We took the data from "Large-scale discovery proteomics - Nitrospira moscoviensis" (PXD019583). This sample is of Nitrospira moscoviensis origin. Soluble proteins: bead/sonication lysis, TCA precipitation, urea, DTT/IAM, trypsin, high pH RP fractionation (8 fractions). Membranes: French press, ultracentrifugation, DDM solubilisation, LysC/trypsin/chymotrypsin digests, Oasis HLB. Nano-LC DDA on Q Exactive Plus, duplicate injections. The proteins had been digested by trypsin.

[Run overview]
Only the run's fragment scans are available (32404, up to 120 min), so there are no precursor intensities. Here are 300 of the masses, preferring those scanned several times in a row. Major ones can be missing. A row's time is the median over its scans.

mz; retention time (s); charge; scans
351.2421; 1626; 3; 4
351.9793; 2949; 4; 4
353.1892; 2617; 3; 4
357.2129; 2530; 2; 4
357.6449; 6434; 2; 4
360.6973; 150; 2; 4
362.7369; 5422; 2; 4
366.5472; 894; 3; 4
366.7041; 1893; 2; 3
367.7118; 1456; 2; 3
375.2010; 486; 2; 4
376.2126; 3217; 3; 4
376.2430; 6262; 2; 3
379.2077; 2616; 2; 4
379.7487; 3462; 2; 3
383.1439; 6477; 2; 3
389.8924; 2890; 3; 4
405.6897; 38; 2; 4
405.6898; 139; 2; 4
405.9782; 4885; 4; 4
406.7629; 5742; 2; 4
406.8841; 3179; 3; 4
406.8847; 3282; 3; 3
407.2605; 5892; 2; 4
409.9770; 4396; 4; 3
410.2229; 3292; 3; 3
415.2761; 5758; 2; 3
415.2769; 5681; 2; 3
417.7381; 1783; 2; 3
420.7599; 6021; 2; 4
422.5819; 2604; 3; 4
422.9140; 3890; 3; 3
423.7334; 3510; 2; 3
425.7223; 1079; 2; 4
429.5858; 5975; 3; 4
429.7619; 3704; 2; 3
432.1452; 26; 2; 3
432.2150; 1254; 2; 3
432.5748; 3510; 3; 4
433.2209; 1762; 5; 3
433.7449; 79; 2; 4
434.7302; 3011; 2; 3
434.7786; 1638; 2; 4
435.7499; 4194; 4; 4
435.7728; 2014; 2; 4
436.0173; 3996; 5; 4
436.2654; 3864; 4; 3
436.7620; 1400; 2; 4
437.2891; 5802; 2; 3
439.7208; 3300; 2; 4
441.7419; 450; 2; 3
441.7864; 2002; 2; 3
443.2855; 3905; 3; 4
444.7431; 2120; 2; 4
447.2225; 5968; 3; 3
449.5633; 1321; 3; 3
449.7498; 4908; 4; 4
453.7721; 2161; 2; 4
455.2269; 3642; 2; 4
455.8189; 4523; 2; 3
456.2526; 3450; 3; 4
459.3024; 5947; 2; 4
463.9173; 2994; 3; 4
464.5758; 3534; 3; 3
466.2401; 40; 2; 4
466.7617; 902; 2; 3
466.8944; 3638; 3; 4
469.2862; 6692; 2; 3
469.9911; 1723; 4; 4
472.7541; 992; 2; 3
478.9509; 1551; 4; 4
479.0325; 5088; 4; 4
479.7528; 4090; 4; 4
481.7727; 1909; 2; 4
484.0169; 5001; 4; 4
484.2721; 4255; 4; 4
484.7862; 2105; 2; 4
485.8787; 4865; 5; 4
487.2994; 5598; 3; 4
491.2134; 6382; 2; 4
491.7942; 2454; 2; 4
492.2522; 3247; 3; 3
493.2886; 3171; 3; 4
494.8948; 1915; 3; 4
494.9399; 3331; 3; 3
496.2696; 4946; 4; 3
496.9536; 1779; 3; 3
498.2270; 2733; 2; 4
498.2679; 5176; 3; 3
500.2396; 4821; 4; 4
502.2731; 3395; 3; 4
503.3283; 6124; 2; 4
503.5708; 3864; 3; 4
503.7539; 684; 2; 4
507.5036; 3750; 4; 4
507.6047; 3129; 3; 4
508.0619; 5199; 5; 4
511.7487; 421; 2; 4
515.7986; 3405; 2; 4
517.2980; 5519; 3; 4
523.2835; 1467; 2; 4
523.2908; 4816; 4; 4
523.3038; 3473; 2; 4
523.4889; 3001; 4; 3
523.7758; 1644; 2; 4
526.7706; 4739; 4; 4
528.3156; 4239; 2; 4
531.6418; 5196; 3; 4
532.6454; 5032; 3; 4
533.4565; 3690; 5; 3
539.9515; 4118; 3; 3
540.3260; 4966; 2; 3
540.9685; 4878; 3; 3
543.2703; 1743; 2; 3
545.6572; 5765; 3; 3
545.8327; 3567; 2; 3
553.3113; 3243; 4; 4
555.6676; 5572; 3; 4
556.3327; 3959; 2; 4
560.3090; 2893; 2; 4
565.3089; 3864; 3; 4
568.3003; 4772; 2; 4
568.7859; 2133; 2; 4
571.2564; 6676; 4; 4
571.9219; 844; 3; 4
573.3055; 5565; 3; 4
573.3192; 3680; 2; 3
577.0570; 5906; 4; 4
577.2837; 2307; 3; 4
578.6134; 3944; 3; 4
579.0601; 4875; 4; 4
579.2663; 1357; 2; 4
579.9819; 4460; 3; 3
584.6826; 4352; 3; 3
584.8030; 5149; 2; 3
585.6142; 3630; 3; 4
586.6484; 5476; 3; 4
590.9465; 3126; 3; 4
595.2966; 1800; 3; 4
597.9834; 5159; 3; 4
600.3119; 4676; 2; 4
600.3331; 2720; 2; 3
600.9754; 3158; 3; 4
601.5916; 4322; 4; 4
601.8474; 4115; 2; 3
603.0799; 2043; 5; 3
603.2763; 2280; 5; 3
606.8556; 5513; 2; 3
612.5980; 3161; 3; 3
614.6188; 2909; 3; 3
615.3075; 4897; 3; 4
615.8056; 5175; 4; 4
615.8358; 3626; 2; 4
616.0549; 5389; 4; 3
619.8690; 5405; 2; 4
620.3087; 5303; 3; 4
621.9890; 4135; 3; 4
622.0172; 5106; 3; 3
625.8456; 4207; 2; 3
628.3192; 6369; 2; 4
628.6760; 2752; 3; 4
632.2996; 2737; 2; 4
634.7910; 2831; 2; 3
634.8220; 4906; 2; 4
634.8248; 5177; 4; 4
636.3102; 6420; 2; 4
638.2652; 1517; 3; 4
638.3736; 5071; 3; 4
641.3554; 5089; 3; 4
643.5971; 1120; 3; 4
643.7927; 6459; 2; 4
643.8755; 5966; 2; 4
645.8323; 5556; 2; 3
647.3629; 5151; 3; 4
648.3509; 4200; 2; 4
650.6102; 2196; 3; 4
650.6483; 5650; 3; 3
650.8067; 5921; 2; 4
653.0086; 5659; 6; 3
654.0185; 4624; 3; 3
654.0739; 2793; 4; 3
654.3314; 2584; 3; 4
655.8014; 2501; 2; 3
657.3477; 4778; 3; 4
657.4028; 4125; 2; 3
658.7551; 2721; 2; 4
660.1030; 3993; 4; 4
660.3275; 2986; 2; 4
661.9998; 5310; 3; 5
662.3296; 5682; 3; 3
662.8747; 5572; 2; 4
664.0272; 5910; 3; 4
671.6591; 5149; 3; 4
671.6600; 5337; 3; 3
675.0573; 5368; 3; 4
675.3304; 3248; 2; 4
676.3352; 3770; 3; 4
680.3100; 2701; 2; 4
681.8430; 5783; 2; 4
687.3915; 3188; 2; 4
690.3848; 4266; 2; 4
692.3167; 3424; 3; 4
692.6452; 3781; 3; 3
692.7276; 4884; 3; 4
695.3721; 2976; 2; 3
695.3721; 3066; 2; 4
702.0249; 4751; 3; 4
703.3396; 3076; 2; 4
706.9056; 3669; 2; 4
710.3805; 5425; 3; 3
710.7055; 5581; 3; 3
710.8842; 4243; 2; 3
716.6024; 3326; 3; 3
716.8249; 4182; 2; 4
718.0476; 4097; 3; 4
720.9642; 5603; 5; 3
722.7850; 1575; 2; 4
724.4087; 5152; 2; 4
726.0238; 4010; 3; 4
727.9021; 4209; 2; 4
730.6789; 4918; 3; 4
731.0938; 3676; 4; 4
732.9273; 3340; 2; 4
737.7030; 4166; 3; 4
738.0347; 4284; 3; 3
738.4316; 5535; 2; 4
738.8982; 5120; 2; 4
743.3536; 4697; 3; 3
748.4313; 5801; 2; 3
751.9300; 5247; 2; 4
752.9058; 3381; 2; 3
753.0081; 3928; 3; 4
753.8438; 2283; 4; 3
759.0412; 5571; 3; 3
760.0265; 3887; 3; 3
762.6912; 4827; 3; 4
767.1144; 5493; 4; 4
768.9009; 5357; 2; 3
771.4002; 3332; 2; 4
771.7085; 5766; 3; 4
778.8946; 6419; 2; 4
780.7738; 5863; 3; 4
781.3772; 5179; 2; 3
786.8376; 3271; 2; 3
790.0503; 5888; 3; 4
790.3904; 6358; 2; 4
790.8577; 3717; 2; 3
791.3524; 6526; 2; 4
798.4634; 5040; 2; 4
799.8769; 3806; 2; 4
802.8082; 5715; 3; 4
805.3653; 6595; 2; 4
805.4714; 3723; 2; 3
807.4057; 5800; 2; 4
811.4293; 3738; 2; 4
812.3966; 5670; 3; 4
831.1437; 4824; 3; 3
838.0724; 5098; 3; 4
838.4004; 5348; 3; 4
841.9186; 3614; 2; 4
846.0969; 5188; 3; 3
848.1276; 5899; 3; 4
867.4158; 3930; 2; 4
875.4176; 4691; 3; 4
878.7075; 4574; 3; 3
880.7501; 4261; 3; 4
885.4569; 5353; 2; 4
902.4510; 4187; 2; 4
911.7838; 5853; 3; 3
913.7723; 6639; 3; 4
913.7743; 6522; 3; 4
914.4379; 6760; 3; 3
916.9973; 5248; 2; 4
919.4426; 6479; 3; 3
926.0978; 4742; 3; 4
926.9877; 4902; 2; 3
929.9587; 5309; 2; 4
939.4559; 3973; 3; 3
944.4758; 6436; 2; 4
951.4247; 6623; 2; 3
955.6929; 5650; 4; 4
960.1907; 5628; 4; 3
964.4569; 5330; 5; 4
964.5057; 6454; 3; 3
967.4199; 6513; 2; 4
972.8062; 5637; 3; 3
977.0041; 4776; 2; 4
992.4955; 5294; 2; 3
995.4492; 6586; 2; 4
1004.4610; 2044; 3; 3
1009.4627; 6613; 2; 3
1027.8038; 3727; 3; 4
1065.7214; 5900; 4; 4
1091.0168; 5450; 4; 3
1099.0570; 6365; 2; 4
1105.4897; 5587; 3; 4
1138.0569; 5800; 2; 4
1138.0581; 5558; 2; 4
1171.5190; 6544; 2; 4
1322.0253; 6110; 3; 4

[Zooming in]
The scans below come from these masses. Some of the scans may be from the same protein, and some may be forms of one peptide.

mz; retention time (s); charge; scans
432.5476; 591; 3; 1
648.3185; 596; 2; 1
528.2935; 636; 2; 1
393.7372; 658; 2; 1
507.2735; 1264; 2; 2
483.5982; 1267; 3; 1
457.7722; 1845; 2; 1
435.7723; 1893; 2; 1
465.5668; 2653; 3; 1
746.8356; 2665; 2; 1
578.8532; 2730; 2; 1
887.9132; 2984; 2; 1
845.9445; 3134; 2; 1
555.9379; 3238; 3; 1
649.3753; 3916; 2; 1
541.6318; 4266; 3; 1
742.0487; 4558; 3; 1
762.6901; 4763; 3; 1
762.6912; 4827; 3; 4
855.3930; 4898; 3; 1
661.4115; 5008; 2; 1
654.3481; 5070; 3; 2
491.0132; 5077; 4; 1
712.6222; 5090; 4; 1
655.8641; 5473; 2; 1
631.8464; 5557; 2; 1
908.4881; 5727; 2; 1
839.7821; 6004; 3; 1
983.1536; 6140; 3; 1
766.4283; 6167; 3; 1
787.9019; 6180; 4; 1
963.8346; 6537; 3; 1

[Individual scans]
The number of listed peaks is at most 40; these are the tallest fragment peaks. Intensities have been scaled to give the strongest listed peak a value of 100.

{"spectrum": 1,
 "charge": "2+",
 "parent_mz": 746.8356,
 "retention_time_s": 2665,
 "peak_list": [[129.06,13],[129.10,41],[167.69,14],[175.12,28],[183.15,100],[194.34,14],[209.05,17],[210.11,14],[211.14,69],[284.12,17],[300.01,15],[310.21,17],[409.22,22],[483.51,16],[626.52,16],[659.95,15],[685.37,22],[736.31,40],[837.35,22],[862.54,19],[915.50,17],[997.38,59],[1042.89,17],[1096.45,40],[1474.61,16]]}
First choice: GEPIVC[+57.0215]TPDDAYR [fairly confident, 90%]
Peak assignments:
  175.12 y(1)
  409.22 y(3)
  736.31 y(6)
  837.35 y(7)
  997.38 y(8)
  1096.45 y(9)
  284.12 b(3)
  310.21 int PIV

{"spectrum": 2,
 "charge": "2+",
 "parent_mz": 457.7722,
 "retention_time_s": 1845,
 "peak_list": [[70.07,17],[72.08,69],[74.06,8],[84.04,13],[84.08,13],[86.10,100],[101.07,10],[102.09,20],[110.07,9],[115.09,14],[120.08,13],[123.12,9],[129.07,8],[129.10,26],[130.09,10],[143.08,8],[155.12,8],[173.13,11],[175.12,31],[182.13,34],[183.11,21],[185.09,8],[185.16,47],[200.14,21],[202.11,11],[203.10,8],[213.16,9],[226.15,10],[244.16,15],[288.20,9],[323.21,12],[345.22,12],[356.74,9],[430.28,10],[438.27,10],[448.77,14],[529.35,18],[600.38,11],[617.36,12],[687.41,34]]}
First choice: QVSAALGIR [confident, 99%]
Peak assignments:
  175.12 y(1)
  288.20 y(2)
  345.22 y(3)
  529.35 y(5)
  600.38 y(6)
  687.41 y(7)
  101.07 a(1)
  200.14 a(2)
  448.77 prec-H2O^2
  115.09 int AA-CO
  143.08 int AA
  72.08 immonium V
  84.04 immonium Q-NH3
  86.10 immonium L/I

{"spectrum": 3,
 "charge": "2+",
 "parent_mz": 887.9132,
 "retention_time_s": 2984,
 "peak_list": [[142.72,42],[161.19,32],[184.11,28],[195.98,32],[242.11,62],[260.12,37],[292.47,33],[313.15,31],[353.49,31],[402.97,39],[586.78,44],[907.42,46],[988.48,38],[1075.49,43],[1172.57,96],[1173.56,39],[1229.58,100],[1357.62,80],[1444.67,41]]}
First choice: SATASGAGPPATLEEMER [fairly confident, 90%]
Peak assignments:
  907.42 y(7)
  1075.49 y(9)
  1172.57 y(10)
  586.78 y(10)^2
  1229.58 y(11)
  1357.62 y(13)
  1444.67 y(14)
  260.12 b(3)
  242.11 b(3)-H2O
  313.15 b(4)-H2O

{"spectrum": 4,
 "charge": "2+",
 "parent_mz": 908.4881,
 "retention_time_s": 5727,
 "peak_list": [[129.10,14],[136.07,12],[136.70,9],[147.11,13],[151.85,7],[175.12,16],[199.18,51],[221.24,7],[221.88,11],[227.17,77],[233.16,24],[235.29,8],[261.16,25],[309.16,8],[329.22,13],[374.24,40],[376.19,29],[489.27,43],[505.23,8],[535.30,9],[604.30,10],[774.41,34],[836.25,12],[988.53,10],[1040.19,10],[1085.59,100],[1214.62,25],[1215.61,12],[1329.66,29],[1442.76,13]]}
First choice: ILFLDEPTLGLDVQSR [fairly confident, 90%]
Peak assignments:
  175.12 y(1)
  489.27 y(4)
  604.30 y(5)
  774.41 y(7)
  988.53 y(9)
  1085.59 y(10)
  1214.62 y(11)
  1329.66 y(12)
  1442.76 y(13)
  227.17 b(2)
  374.24 b(3)
  199.18 a(2)
  233.16 int LF-CO
  261.16 int LF
  376.19 int FLD
  505.23 int FLDE

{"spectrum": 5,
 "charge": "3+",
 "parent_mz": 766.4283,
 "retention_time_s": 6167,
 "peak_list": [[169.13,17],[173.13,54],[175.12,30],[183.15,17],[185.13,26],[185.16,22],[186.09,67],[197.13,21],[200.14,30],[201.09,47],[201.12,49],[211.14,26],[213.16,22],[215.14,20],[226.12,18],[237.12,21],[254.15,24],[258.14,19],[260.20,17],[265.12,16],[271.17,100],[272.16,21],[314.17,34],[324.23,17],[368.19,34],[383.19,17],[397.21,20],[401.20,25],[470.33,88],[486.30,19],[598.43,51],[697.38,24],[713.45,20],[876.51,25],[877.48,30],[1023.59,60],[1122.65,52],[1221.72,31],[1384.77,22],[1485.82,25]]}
First choice: AGGISLAELTYVVFYDKPLLK [confident, 99%]
Peak assignments:
  260.20 y(2)
  470.33 y(4)
  598.43 y(5)
  713.45 y(6)
  876.51 y(7)
  1023.59 y(8)
  1122.65 y(9)
  1221.72 y(10)
  1384.77 y(11)
  1485.82 y(12)
  186.09 b(3)
  368.19 b(5)-H2O
  254.15 int SLA-H2O
  258.14 int GIS
  272.16 int SLA
  314.17 int LAE
  324.23 int PLL
  401.20 int SLAE

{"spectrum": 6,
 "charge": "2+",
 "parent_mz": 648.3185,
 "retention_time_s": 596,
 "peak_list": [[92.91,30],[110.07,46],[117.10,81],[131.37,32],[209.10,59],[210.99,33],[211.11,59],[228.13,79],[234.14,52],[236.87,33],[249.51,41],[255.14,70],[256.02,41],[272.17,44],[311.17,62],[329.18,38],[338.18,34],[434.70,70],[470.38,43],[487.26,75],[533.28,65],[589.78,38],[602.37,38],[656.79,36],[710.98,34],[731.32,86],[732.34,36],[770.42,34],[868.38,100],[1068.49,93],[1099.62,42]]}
First choice: VQTVHEDTNPR [confident, 99%]
Peak assignments:
  272.17 y(2)
  487.26 y(4)
  731.32 y(6)
  868.38 y(7)
  434.70 y(7)^2
  1068.49 y(9)
  228.13 b(2)
  329.18 b(3)
  255.14 y(2)-NH3
  589.78 y(10)-H2O^2
  211.11 b(2)-NH3
  311.17 b(3)-H2O
  338.18 int TVH
  110.07 immonium H

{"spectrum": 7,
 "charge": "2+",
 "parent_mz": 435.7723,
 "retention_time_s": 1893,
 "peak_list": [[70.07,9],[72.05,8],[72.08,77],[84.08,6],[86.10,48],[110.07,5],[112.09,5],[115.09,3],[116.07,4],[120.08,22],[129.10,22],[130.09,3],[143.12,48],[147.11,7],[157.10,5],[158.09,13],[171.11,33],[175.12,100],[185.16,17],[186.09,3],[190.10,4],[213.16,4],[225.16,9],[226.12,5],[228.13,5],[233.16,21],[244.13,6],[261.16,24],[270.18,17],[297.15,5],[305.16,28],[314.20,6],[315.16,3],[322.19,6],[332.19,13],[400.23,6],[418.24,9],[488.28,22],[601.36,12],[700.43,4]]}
First choice: GLVIGVANK [confident, 99%]
Peak assignments:
  147.11 y(1)
  261.16 y(2)
  332.19 y(3)
  488.28 y(5)
  601.36 y(6)
  700.43 y(7)
  171.11 b(2)
  270.18 b(3)
  129.10 y(1)-H2O
  130.09 y(1)-NH3
  244.13 y(2)-NH3
  315.16 y(3)-NH3
  143.12 a(2)
  157.10 int GV
  158.09 int AN-CO
  185.16 int LV-CO
  186.09 int AN
  213.16 int LV
  228.13 int GVA
  72.08 immonium V
  84.08 immonium K-NH3
  86.10 immonium L/I

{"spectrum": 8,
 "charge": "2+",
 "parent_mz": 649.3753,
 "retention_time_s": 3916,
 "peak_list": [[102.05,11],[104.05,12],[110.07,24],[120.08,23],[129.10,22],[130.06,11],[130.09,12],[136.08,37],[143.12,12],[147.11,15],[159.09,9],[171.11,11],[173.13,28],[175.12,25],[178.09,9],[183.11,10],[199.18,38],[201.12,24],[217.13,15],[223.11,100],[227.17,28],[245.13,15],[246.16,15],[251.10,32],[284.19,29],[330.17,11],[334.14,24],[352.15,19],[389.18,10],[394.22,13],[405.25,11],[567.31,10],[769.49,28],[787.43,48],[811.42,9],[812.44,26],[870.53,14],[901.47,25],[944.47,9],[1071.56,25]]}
First choice: ILGLNPTTLEAR [confident, 99%]
Peak assignments:
  175.12 y(1)
  246.16 y(2)
  787.43 y(7)
  394.22 y(7)^2
  901.47 y(8)
  1071.56 y(10)
  227.17 b(2)
  284.19 b(3)
  199.18 a(2)
  102.05 immonium E

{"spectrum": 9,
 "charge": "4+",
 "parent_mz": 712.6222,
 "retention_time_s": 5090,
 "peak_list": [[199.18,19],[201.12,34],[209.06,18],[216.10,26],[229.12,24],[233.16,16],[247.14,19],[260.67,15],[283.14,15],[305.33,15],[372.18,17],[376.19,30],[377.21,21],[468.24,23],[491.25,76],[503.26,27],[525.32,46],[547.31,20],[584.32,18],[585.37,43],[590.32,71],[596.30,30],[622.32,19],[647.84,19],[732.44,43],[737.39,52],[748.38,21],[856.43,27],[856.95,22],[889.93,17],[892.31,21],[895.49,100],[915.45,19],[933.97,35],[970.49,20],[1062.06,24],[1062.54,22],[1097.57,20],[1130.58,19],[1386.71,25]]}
First choice: LDFLVHSVAFAPREELTGQFVNTTR [fairly confident, 90%]
Peak assignments:
  377.21 y(3)
  491.25 y(4)
  590.32 y(5)
  737.39 y(6)
  1062.06 y(19)^2
  1130.58 y(20)^2
  229.12 b(2)
  376.19 b(3)
  856.43 b(15)^2
  503.26 y(9)-H2O^2
  201.12 a(2)

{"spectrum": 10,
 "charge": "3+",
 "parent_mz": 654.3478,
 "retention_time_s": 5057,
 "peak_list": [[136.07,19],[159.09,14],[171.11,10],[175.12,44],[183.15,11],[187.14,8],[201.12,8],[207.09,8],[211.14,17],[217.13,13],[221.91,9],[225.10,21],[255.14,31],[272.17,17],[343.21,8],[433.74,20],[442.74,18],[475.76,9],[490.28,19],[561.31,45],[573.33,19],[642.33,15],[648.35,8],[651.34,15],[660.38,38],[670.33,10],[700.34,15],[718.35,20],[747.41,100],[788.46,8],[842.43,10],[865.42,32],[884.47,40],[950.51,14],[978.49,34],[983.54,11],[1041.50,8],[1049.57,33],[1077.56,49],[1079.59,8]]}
First choice: EFGRLDFLVHSVAFAPR [confident, 99%]
Peak assignments:
  175.12 y(1)
  272.17 y(2)
  343.21 y(3)
  490.28 y(4)
  561.31 y(5)
  660.38 y(6)
  747.41 y(7)
  884.47 y(8)
  442.74 y(8)^2
  983.54 y(9)
  718.35 b(6)
  865.42 b(7)
  978.49 b(8)
  1077.56 b(9)
  651.34 b(11)^2
  255.14 y(2)-NH3
  433.74 y(8)-H2O^2
  1079.59 y(10)-NH3
  700.34 b(6)-H2O
  642.33 b(11)-H2O^2
  950.51 a(8)
  648.35 prec-H2O^3
  171.11 int VA
  207.09 int HS-H2O
  225.10 int HS

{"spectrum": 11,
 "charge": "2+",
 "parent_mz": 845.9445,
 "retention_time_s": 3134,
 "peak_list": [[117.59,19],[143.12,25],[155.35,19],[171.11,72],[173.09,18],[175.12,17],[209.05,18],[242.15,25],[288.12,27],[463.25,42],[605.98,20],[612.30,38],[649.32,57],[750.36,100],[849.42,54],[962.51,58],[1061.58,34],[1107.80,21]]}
First choice: VAATDATVLVTGETGTGK [fairly confident, 90%]
Peak assignments:
  463.25 y(5)
  649.32 y(7)
  750.36 y(8)
  849.42 y(9)
  962.51 y(10)
  1061.58 y(11)
  171.11 b(2)
  242.15 b(3)
  612.30 b(7)-H2O
  143.12 a(2)
  173.09 int AT
  288.12 int ATD

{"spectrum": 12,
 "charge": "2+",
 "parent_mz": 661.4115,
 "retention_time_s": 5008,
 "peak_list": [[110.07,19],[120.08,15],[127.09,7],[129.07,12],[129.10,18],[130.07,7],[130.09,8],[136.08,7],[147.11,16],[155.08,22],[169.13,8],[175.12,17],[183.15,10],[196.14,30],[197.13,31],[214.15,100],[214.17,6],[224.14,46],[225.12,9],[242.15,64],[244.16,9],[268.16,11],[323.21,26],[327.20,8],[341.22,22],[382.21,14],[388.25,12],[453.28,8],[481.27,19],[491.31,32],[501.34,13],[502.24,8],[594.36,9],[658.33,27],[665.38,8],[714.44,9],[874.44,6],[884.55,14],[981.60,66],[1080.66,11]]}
First choice: QIVPGLNVLAGLK [confident, 99%]
Peak assignments:
  147.11 y(1)
  388.25 y(4)
  501.34 y(5)
  714.44 y(7)
  884.55 y(9)
  981.60 y(10)
  491.31 y(10)^2
  242.15 b(2)
  341.22 b(3)
  129.10 y(1)-H2O
  130.09 y(1)-NH3
  224.14 b(2)-H2O
  225.12 b(2)-NH3
  323.21 b(3)-H2O
  214.15 a(2)
  127.09 int PG-CO
  129.07 int AG
  155.08 int PG
  169.13 int VP-CO
  197.13 int VP
  268.16 int PGL
  327.20 int LNV
  382.21 int PGLN
  481.27 int PGLNV
  594.36 int PGLNVL

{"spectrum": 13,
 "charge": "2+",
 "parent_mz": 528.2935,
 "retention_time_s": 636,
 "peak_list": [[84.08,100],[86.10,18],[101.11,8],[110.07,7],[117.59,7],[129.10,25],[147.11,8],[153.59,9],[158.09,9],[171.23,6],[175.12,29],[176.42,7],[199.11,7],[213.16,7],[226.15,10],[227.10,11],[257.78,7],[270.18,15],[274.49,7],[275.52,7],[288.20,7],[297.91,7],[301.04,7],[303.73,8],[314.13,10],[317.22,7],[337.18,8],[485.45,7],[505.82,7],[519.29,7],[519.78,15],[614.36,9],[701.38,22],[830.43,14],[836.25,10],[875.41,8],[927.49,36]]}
First choice: KPESPLTQR [confident, 99%]
Peak assignments:
  175.12 y(1)
  614.36 y(5)
  701.38 y(6)
  830.43 y(7)
  927.49 y(8)
  226.15 b(2)
  158.09 y(1)-NH3
  337.18 b(3)-H2O
  101.11 a(1)
  519.29 prec-H2O^2
  519.78 prec-NH3^2
  314.13 int PES
  84.08 immonium K-NH3
  86.10 immonium L/I

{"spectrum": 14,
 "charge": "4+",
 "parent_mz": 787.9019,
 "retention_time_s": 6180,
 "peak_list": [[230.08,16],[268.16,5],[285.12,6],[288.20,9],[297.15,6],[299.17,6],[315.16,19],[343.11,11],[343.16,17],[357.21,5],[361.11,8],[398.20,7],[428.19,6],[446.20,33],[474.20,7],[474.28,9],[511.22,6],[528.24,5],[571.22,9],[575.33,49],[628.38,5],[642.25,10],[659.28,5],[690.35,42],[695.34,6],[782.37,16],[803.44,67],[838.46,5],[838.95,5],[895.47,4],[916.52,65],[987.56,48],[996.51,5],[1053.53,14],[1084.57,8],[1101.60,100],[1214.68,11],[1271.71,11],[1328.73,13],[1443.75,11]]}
First choice: AGYFFSDQGLSWLGVELDAFTSKPDIKR via the M+1 peak [tentative, 50%] / something unlisted [tentative, 50%]
Peak assignments:
  628.38 y(5)
  838.46 y(15)^2

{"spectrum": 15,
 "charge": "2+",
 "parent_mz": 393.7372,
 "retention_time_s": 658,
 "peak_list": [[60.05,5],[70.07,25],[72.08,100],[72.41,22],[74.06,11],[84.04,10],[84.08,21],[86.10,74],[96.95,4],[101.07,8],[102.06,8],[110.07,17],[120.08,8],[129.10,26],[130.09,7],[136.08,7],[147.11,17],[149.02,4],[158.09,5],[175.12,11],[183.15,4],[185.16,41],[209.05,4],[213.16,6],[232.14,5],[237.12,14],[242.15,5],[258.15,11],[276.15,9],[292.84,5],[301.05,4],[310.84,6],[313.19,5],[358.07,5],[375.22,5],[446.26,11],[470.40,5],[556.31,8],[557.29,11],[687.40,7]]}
First choice: VLQAVEK [confident, 99%]
Peak assignments:
  147.11 y(1)
  276.15 y(2)
  375.22 y(3)
  446.26 y(4)
  687.40 y(6)
  213.16 b(2)
  129.10 y(1)-H2O
  130.09 y(1)-NH3
  258.15 y(2)-H2O
  556.31 y(5)-H2O
  557.29 y(5)-NH3
  185.16 a(2)
  242.15 int LQ
  313.19 int LQA
  72.08 immonium V
  84.04 immonium E-H2O
  84.08 immonium K-NH3
  86.10 immonium L/I
  101.07 immonium Q
  102.06 immonium E

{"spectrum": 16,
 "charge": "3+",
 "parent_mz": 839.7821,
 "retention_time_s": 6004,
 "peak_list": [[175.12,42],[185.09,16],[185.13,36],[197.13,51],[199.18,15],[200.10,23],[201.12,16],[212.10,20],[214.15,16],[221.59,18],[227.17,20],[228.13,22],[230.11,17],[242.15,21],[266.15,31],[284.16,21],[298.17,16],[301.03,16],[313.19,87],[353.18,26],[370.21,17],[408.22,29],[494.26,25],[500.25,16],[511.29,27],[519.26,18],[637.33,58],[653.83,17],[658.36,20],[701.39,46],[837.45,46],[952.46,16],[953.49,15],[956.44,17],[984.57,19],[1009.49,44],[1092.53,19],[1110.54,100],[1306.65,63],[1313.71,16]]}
First choice: LAQIQFPSVLNPVTGDSLTQNFK [confident, 99%]
Peak assignments:
  408.22 y(3)
  637.33 y(5)
  837.45 y(7)
  952.46 y(8)
  1009.49 y(9)
  1110.54 y(10)
  1306.65 y(12)
  653.83 y(12)^2
  185.13 b(2)
  313.19 b(3)
  701.39 b(6)
  519.26 y(4)-NH3
  1092.53 y(10)-H2O
  185.09 int PS
  197.13 int PV
  200.10 int AQ
  201.12 int VT
  212.10 int NP
  214.15 int QI-CO
  228.13 int LN
  230.11 int TQ
  242.15 int QI
  266.15 int PSV-H2O
  284.16 int PSV
  298.17 int PVT
  370.21 int QIQ
  511.29 int PSVLN

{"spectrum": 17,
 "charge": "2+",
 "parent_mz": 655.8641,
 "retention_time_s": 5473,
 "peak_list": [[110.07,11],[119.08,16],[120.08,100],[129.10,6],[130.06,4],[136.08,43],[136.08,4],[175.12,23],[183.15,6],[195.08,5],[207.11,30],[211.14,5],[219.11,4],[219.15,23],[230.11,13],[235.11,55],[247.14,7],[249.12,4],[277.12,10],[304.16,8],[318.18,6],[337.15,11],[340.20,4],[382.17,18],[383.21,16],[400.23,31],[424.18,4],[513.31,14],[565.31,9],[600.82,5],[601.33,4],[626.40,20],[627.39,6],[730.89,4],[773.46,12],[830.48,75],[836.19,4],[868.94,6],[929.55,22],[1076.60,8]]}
First choice: YAFVGFLLPGAR [confident, 99%]
Peak assignments:
  175.12 y(1)
  400.23 y(4)
  513.31 y(5)
  626.40 y(6)
  773.46 y(7)
  830.48 y(8)
  929.55 y(9)
  235.11 b(2)
  382.17 b(3)
  383.21 y(4)-NH3
  207.11 a(2)
  183.15 int LP-CO
  211.14 int LP
  219.11 int AF
  219.15 int FV-CO
  247.14 int FV
  304.16 int FVG
  318.18 int AFV
  120.08 immonium F
  136.08 immonium Y

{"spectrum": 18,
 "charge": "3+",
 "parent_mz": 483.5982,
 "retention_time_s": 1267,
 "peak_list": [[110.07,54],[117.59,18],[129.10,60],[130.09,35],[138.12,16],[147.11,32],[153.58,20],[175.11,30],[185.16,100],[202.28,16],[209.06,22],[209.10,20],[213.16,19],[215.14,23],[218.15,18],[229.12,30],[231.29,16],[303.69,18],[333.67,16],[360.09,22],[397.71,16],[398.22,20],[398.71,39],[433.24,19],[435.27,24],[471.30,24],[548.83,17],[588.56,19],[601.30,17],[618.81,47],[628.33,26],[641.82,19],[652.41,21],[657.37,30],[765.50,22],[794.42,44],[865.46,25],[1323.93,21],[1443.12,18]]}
First choice: LVELEAHADRPAK [confident, 99%]
Peak assignments:
  147.11 y(1)
  218.15 y(2)
  471.30 y(4)
  657.37 y(6)
  794.42 y(7)
  397.71 y(7)^2
  865.46 y(8)
  433.24 y(8)^2
  618.81 y(11)^2
  213.16 b(2)
  129.10 y(1)-H2O
  130.09 y(1)-NH3
  185.16 a(2)
  209.10 int AH
  229.12 int VE
  110.07 immonium H

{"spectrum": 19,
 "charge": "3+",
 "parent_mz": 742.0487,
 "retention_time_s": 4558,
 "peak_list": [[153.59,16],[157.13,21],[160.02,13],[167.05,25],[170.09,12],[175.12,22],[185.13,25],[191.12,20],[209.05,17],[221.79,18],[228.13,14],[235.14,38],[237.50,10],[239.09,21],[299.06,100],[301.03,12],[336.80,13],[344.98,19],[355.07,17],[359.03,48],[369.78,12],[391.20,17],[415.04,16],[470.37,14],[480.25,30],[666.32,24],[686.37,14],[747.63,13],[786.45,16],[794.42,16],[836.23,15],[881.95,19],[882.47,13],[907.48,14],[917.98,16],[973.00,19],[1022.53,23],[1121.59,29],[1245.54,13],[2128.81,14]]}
First choice: YVQAIYDHLVDLKADGTFR [confident, 99%]
Peak assignments:
  175.12 y(1)
  480.25 y(4)
  666.32 y(6)
  794.42 y(7)
  1022.53 y(9)
  1121.59 y(10)
  686.37 y(12)^2
  881.95 y(15)^2
  391.20 b(3)
  973.00 y(17)-NH3^2
  235.14 a(2)

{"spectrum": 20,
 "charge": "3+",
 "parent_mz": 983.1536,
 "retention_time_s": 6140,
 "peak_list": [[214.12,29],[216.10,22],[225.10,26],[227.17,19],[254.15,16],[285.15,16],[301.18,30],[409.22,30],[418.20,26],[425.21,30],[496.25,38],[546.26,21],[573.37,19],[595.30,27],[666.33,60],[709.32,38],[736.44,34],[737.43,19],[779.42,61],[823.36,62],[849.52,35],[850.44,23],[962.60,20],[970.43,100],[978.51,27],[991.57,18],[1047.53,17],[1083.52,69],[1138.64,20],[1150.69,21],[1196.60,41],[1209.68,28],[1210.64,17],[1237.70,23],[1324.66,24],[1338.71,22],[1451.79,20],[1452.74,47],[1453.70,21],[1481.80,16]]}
First choice: HSIAWAIAQSVSN[+0.9840]QGAQLLFNYQNER via the M+1 peak [tentative, 45%] / HSIAWAIAQSVSNQGAQLLFNYQNER via the M+2 peak [doubtful, 30%] / HSIAWAIAQSVSNQ[+0.9840]GAQLLFNYQNER via the M+1 peak [doubtful, 15%]
Deamidation and a 13C precursor both add about 1 Da.
Peak assignments for the first candidate:
  418.20 y(3)
  546.26 y(4)
  709.32 y(5)
  823.36 y(6)
  970.43 y(7)
  1083.52 y(8)
  1196.60 y(9)
  1324.66 y(10)
  225.10 b(2)
  409.22 b(4)
  595.30 b(5)
  666.33 b(6)
  779.42 b(7)
  850.44 b(8)
  978.51 b(9)
  1047.53 b(10)-H2O
  216.10 int QS
  227.17 int LL

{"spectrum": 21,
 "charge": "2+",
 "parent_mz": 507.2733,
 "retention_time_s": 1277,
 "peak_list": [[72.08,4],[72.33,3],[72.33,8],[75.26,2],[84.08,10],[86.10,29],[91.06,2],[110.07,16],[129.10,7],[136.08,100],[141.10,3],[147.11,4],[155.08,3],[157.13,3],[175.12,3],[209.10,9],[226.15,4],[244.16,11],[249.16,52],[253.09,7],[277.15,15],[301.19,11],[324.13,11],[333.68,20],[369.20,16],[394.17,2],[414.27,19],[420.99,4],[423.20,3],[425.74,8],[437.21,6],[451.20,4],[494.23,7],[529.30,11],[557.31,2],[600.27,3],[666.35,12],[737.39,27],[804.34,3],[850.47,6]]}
First choice: YLAHDLGPK [confident, 99%]
Peak assignments:
  147.11 y(1)
  244.16 y(2)
  301.19 y(3)
  414.27 y(4)
  529.30 y(5)
  666.35 y(6)
  333.68 y(6)^2
  737.39 y(7)
  369.20 y(7)^2
  850.47 y(8)
  425.74 y(8)^2
  277.15 b(2)
  600.27 b(5)
  129.10 y(1)-H2O
  226.15 y(2)-H2O
  249.16 a(2)
  155.08 int GP
  209.10 int AH
  253.09 int HD
  324.13 int AHD
  423.20 int HDLG
  437.21 int LAHD
  84.08 immonium K-NH3
  86.10 immonium L/I
  110.07 immonium H
  136.08 immonium Y

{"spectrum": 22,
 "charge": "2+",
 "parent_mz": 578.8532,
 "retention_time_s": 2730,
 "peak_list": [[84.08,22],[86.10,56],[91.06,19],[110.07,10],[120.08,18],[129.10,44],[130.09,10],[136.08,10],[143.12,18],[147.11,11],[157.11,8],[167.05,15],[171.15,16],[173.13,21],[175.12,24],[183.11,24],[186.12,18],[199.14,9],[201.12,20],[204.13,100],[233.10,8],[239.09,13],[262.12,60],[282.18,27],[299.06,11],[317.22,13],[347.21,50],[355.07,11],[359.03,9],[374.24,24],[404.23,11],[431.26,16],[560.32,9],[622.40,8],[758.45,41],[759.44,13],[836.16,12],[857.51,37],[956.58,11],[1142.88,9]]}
First choice: VTVVSANVIVR [fairly confident, 90%]
Peak assignments:
  175.12 y(1)
  758.45 y(7)
  857.51 y(8)
  956.58 y(9)
  201.12 b(2)
  157.11 y(1)-H2O
  183.11 b(2)-H2O
  282.18 b(3)-H2O
  173.13 a(2)
  86.10 immonium L/I

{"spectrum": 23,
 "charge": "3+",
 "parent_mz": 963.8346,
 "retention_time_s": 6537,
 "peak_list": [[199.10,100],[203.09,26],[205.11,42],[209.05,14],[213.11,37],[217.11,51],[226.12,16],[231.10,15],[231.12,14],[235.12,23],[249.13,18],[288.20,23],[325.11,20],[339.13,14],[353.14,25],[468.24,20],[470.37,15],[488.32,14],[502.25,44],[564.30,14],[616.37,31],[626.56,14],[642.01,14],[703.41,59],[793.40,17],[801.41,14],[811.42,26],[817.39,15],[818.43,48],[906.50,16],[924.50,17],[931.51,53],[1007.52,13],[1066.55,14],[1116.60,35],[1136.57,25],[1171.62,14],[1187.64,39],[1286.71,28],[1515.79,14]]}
First choice: DAYPGALEETILTEVVANALDSGATVLR via the M+1 peak [fairly confident, 90%]
Peak assignments:
  288.20 y(2)
  488.32 y(4)
  616.37 y(6)
  703.41 y(7)
  818.43 y(8)
  931.51 y(9)
  1116.60 y(11)
  1187.64 y(12)
  1286.71 y(13)
  801.41 y(8)-NH3
  226.12 int PGA
  468.24 int PGALE

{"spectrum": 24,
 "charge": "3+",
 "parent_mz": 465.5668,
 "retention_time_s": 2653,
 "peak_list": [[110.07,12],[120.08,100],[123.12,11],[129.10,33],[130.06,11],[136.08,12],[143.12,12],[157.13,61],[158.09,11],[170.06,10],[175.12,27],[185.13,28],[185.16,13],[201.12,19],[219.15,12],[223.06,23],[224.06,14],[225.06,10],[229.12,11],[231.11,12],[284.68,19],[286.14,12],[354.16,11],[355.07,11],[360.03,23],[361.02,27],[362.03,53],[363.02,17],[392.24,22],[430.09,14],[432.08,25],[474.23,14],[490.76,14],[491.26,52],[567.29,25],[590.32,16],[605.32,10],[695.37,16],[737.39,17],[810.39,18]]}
Against scan 9, the neutral mass is about 1452.78 Da lighter. The peaks in common include that scan's y(4), y(5) and y(6).
First choice: EELTGQFVNTTR [fairly confident, 90%]
Peak assignments:
  175.12 y(1)
  491.26 y(4)
  590.32 y(5)
  737.39 y(6)
  158.09 y(1)-NH3
  474.23 y(4)-NH3
  354.16 b(3)-H2O
  120.08 immonium F

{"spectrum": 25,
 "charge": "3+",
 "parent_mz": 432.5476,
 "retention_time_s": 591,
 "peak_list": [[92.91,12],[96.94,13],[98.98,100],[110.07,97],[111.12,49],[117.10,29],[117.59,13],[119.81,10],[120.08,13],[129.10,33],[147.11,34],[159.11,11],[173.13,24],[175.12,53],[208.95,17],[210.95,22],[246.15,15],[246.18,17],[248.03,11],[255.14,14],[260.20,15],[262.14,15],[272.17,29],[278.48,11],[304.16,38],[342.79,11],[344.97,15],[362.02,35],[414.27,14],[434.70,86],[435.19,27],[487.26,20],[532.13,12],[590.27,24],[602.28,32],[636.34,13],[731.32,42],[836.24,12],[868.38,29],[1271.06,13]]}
The same neutral mass as scan 6, in a different charge state and at about the same time. The peaks in common include scan 6's y(2), y(4), y(6), y(7) and y(7)^2.
First choice: VQTVHEDTNPR [confident, 99%]
Peak assignments:
  175.12 y(1)
  272.17 y(2)
  487.26 y(4)
  602.28 y(5)
  731.32 y(6)
  868.38 y(7)
  434.70 y(7)^2
  255.14 y(2)-NH3
  590.27 y(10)-NH3^2
  110.07 immonium H

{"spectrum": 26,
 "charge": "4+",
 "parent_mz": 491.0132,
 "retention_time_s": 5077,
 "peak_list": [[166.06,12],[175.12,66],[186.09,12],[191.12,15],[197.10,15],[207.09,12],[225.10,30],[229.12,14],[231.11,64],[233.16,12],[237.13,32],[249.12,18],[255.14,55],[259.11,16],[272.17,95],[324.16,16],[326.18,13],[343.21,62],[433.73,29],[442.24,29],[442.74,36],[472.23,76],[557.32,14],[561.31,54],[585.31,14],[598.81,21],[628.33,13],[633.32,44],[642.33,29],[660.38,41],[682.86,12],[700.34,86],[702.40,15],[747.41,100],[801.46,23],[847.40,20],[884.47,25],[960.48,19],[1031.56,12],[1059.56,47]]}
The same neutral mass as scan 10, in a different charge state and at about the same time. The peaks in common include scan 10's y(1), y(2), y(3), y(5), y(6), y(7), y(8) and y(8)^2.
First choice: EFGRLDFLVHSVAFAPR [fairly confident, 90%]
Peak assignments:
  175.12 y(1)
  272.17 y(2)
  343.21 y(3)
  561.31 y(5)
  660.38 y(6)
  747.41 y(7)
  884.47 y(8)
  442.74 y(8)^2
  255.14 y(2)-NH3
  326.18 y(3)-NH3
  433.73 y(8)-H2O^2
  259.11 b(2)-H2O
  472.23 b(4)-H2O
  585.31 b(5)-H2O
  700.34 b(6)-H2O
  847.40 b(7)-H2O
  960.48 b(8)-H2O
  1059.56 b(9)-H2O
  598.81 b(10)-H2O^2
  642.33 b(11)-H2O^2
  249.12 a(2)
  197.10 int HS-CO
  207.09 int HS-H2O
  225.10 int HS
  229.12 int LD
  237.13 int VH
  324.16 int VHS
  442.24 int GRLD

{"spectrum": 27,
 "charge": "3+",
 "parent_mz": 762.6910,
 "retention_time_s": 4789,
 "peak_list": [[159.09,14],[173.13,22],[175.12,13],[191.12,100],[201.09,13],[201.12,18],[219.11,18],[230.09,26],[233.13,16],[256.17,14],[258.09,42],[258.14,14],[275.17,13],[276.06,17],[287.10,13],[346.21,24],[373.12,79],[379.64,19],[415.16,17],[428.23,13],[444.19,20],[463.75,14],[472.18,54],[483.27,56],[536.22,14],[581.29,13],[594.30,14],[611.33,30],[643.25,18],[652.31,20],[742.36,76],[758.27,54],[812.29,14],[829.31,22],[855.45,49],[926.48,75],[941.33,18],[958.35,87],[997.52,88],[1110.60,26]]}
First choice: AFPC[+57.0215]DVGNDAEIAALMQHAQK [confident, 99%]
Peak assignments:
  275.17 y(2)
  346.21 y(3)
  483.27 y(4)
  611.33 y(5)
  742.36 y(6)
  855.45 y(7)
  428.23 y(7)^2
  926.48 y(8)
  463.75 y(8)^2
  997.52 y(9)
  1110.60 y(10)
  219.11 b(2)
  258.14 y(2)-NH3
  594.30 y(5)-NH3
  191.12 a(2)
  201.09 int AE
  230.09 int PC[+57.0215]-CO
  256.17 int IAA
  258.09 int PC[+57.0215]
  276.06 int C[+57.0215]D
  287.10 int GND
  373.12 int PC[+57.0215]D
  472.18 int PC[+57.0215]DV
  643.25 int PC[+57.0215]DVGN

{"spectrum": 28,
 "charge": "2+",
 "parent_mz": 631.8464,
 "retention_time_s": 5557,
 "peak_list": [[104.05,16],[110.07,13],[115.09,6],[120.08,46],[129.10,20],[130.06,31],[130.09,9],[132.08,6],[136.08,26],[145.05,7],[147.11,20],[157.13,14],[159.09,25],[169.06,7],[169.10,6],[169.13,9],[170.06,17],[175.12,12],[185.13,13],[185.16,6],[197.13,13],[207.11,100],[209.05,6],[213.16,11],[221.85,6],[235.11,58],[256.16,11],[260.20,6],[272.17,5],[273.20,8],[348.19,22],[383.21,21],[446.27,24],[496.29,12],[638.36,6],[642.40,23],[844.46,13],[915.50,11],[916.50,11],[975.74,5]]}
First choice: SFLAAMPVWLK [fairly confident, 90%]
Peak assignments:
  147.11 y(1)
  260.20 y(2)
  446.27 y(3)
  642.40 y(5)
  844.46 y(7)
  915.50 y(8)
  235.11 b(2)
  348.19 b(3)
  129.10 y(1)-H2O
  130.09 y(1)-NH3
  207.11 a(2)
  157.13 int LA-CO
  169.13 int PV-CO
  185.13 int LA
  197.13 int PV
  256.16 int LAA
  383.21 int PVW
  496.29 int PVWL
  104.05 immonium M
  120.08 immonium F
  159.09 immonium W
  916.50 y(8)+i

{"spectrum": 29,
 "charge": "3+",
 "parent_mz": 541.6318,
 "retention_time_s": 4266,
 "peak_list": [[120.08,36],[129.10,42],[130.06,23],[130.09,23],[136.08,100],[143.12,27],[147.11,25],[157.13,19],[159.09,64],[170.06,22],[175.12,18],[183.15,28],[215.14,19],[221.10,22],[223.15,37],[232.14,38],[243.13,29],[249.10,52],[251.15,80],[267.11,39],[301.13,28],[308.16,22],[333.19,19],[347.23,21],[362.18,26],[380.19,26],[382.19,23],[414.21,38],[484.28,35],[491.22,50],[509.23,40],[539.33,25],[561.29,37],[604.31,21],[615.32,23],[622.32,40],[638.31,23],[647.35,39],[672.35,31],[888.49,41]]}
First choice: EHLELLGALYHLSK [confident, 99%]
Peak assignments:
  147.11 y(1)
  347.23 y(3)
  484.28 y(4)
  647.35 y(5)
  888.49 y(8)
  267.11 b(2)
  380.19 b(3)
  509.23 b(4)
  622.32 b(5)
  129.10 y(1)-H2O
  130.09 y(1)-NH3
  249.10 b(2)-H2O
  362.18 b(3)-H2O
  491.22 b(4)-H2O
  604.31 b(5)-H2O
  561.29 b(10)-H2O^2
  215.14 int LE-CO
  223.15 int HL-CO
  243.13 int LE
  251.15 int HL
  301.13 int YH
  414.21 int LYH
  136.08 immonium Y

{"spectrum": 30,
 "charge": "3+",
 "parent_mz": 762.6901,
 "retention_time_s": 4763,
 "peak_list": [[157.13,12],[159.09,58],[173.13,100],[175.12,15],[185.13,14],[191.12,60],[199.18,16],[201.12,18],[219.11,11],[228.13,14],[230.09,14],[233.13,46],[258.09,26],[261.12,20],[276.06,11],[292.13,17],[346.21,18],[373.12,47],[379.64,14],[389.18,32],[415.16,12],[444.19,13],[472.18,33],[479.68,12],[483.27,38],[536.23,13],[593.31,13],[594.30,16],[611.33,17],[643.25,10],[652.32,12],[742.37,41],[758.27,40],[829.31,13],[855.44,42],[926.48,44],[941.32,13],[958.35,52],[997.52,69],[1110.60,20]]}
The same precursor as scan 27 and at about the same time. Shared peaks include that scan's y(3), y(4), y(5), y(6), y(7), y(8), y(9) and y(10).
First choice: AFPC[+57.0215]DVGNDAEIAALMQHAQK [fairly confident, 90%]
Peak assignments:
  346.21 y(3)
  483.27 y(4)
  611.33 y(5)
  742.37 y(6)
  855.44 y(7)
  926.48 y(8)
  997.52 y(9)
  1110.60 y(10)
  219.11 b(2)
  594.30 y(5)-NH3
  191.12 a(2)
  373.12 int PC[+57.0215]D
  472.18 int PC[+57.0215]DV
  643.25 int PC[+57.0215]DVGN

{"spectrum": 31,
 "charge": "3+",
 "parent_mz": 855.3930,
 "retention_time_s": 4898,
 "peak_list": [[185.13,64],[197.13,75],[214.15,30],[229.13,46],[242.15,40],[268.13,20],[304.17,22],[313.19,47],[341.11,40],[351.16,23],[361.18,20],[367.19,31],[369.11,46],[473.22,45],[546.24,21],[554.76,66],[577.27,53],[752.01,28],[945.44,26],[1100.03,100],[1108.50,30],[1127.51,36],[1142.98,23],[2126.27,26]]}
First choice: no confident match

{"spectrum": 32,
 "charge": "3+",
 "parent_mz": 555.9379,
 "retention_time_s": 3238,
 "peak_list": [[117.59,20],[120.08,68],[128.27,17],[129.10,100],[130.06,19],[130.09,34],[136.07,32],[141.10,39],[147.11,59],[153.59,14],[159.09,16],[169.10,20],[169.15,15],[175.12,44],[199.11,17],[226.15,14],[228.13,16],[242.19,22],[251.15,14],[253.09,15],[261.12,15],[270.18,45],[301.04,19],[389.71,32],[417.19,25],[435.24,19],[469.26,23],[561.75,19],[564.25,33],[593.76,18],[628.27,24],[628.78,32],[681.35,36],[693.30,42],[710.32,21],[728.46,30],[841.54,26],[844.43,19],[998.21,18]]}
First choice: RMEFEQLDHSVFK [fairly confident, 90%]
Peak assignments:
  147.11 y(1)
  417.19 b(3)
  564.25 b(4)
  693.30 b(5)
  593.76 b(9)^2
  129.10 y(1)-H2O
  130.09 y(1)-NH3
  628.27 b(10)-H2O^2
  120.08 immonium F

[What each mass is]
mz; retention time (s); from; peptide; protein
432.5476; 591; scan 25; VQTVHEDTNPR; Carbamoyltransferase (A0A0K2G849)
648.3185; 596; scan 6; VQTVHEDTNPR; Carbamoyltransferase (A0A0K2G849)
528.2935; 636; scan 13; KPESPLTQR; Carbamoyltransferase (A0A0K2G849)
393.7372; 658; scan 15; VLQAVEK; Transcriptional regulator, NifA subfamily, Fis Family (A0A0K2GHP8)
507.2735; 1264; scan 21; YLAHDLGPK; fabI
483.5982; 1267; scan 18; LVELEAHADRPAK; drrA
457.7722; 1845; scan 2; QVSAALGIR; Transcriptional regulator, NifA subfamily, Fis Family (A0A0K2GHP8)
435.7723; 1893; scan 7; GLVIGVANK; fabI
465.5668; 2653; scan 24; EELTGQFVNTTR; fabI
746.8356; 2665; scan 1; GEPIVC[+57.0215]TPDDAYR; Carbamoyltransferase (A0A0K2G849)
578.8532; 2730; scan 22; VTVVSANVIVR; Uncharacterized protein (A0A0K2GJN6)
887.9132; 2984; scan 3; SATASGAGPPATLEEMER; Transcriptional regulator, NifA subfamily, Fis Family (A0A0K2GHP8)
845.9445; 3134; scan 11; VAATDATVLVTGETGTGK; Transcriptional regulator, NifA subfamily, Fis Family (A0A0K2GHP8)
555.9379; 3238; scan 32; RMEFEQLDHSVFK; Transcriptional regulator, NifA subfamily, Fis Family (A0A0K2GHP8)
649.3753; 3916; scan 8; ILGLNPTTLEAR; Transcriptional regulator, NifA subfamily, Fis Family (A0A0K2GHP8)
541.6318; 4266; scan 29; EHLELLGALYHLSK; drrA
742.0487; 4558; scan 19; YVQAIYDHLVDLKADGTFR; Carbamoyltransferase (A0A0K2G849)
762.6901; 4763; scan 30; AFPC[+57.0215]DVGNDAEIAALMQHAQK; fabI
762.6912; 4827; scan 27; AFPC[+57.0215]DVGNDAEIAALMQHAQK; fabI
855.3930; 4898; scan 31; no label; -
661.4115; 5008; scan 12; QIVPGLNVLAGLK; Uncharacterized protein (A0A0K2GJN6)
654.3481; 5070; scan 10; EFGRLDFLVHSVAFAPR; fabI
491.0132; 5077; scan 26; EFGRLDFLVHSVAFAPR; fabI
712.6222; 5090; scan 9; LDFLVHSVAFAPREELTGQFVNTTR; fabI
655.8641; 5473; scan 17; YAFVGFLLPGAR; Transcriptional regulator, NifA subfamily, Fis Family (A0A0K2GHP8)
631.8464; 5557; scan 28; SFLAAMPVWLK; Carbamoyltransferase (A0A0K2G849)
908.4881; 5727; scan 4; ILFLDEPTLGLDVQSR; drrA
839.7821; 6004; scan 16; LAQIQFPSVLNPVTGDSLTQNFK; Uncharacterized protein (A0A0K2GJN6)
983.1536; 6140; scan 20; HSIAWAIAQSVSN[+0.9840]QGAQLLFNYQNER via the M+1 peak (uncertain); fabI
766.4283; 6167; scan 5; AGGISLAELTYVVFYDKPLLK; Carbamoyltransferase (A0A0K2G849)
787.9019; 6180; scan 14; AGYFFSDQGLSWLGVELDAFTSKPDIKR via the M+1 peak (uncertain); Uncharacterized protein (A0A0K2GJN6), if the peptide is right
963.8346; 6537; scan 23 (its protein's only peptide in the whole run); DAYPGALEETILTEVVANALDSGATVLR via the M+1 peak; Uncharacterized protein (A0A0K2G7W3) (rests on one peptide)

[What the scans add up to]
- Scans 1, 5, 6, 13, 19, 25 and 28: 6 peptides of Carbamoyltransferase (NITMOv2_0344, A0A0K2G849). These scans cover residues 53-73, 91-101, 220-238, 267-275, 529-539 and 565-577 of its 615 residues.
- Scans 2, 3, 8, 11, 15, 17 and 32: 7 peptides of Transcriptional regulator, NifA subfamily, Fis Family (NITMOv2_4005, A0A0K2GHP8). These scans cover residues 47-67, 311-323, 500-524, 735-752 and 775-786 of its 797 residues.
- Scans 4, 18 and 29: 3 peptides of Daunorubicin/doxorubicin resistance ATP-binding protein DrrA (drrA, A0A0K2G7I3). These scans cover residues 98-111, 124-136 and 158-173 of its 322 residues.
- Scans 7, 9, 10, 20, 21, 24, 26, 27 and 30: 7 peptides of Enoyl-[acyl-carrier-protein] reductase [NADH] (fabI, A0A0K2G6S1). These scans cover residues 8-42, 59-108 and 170-178 of its 259 residues.
- Scans 12, 16 and 22: 3 peptides of Uncharacterized protein (NITMOv2_4800, A0A0K2GJN6). These scans cover residues 56-78, 166-176 and 206-218 of its 264 residues. Scan 14 may belong here too.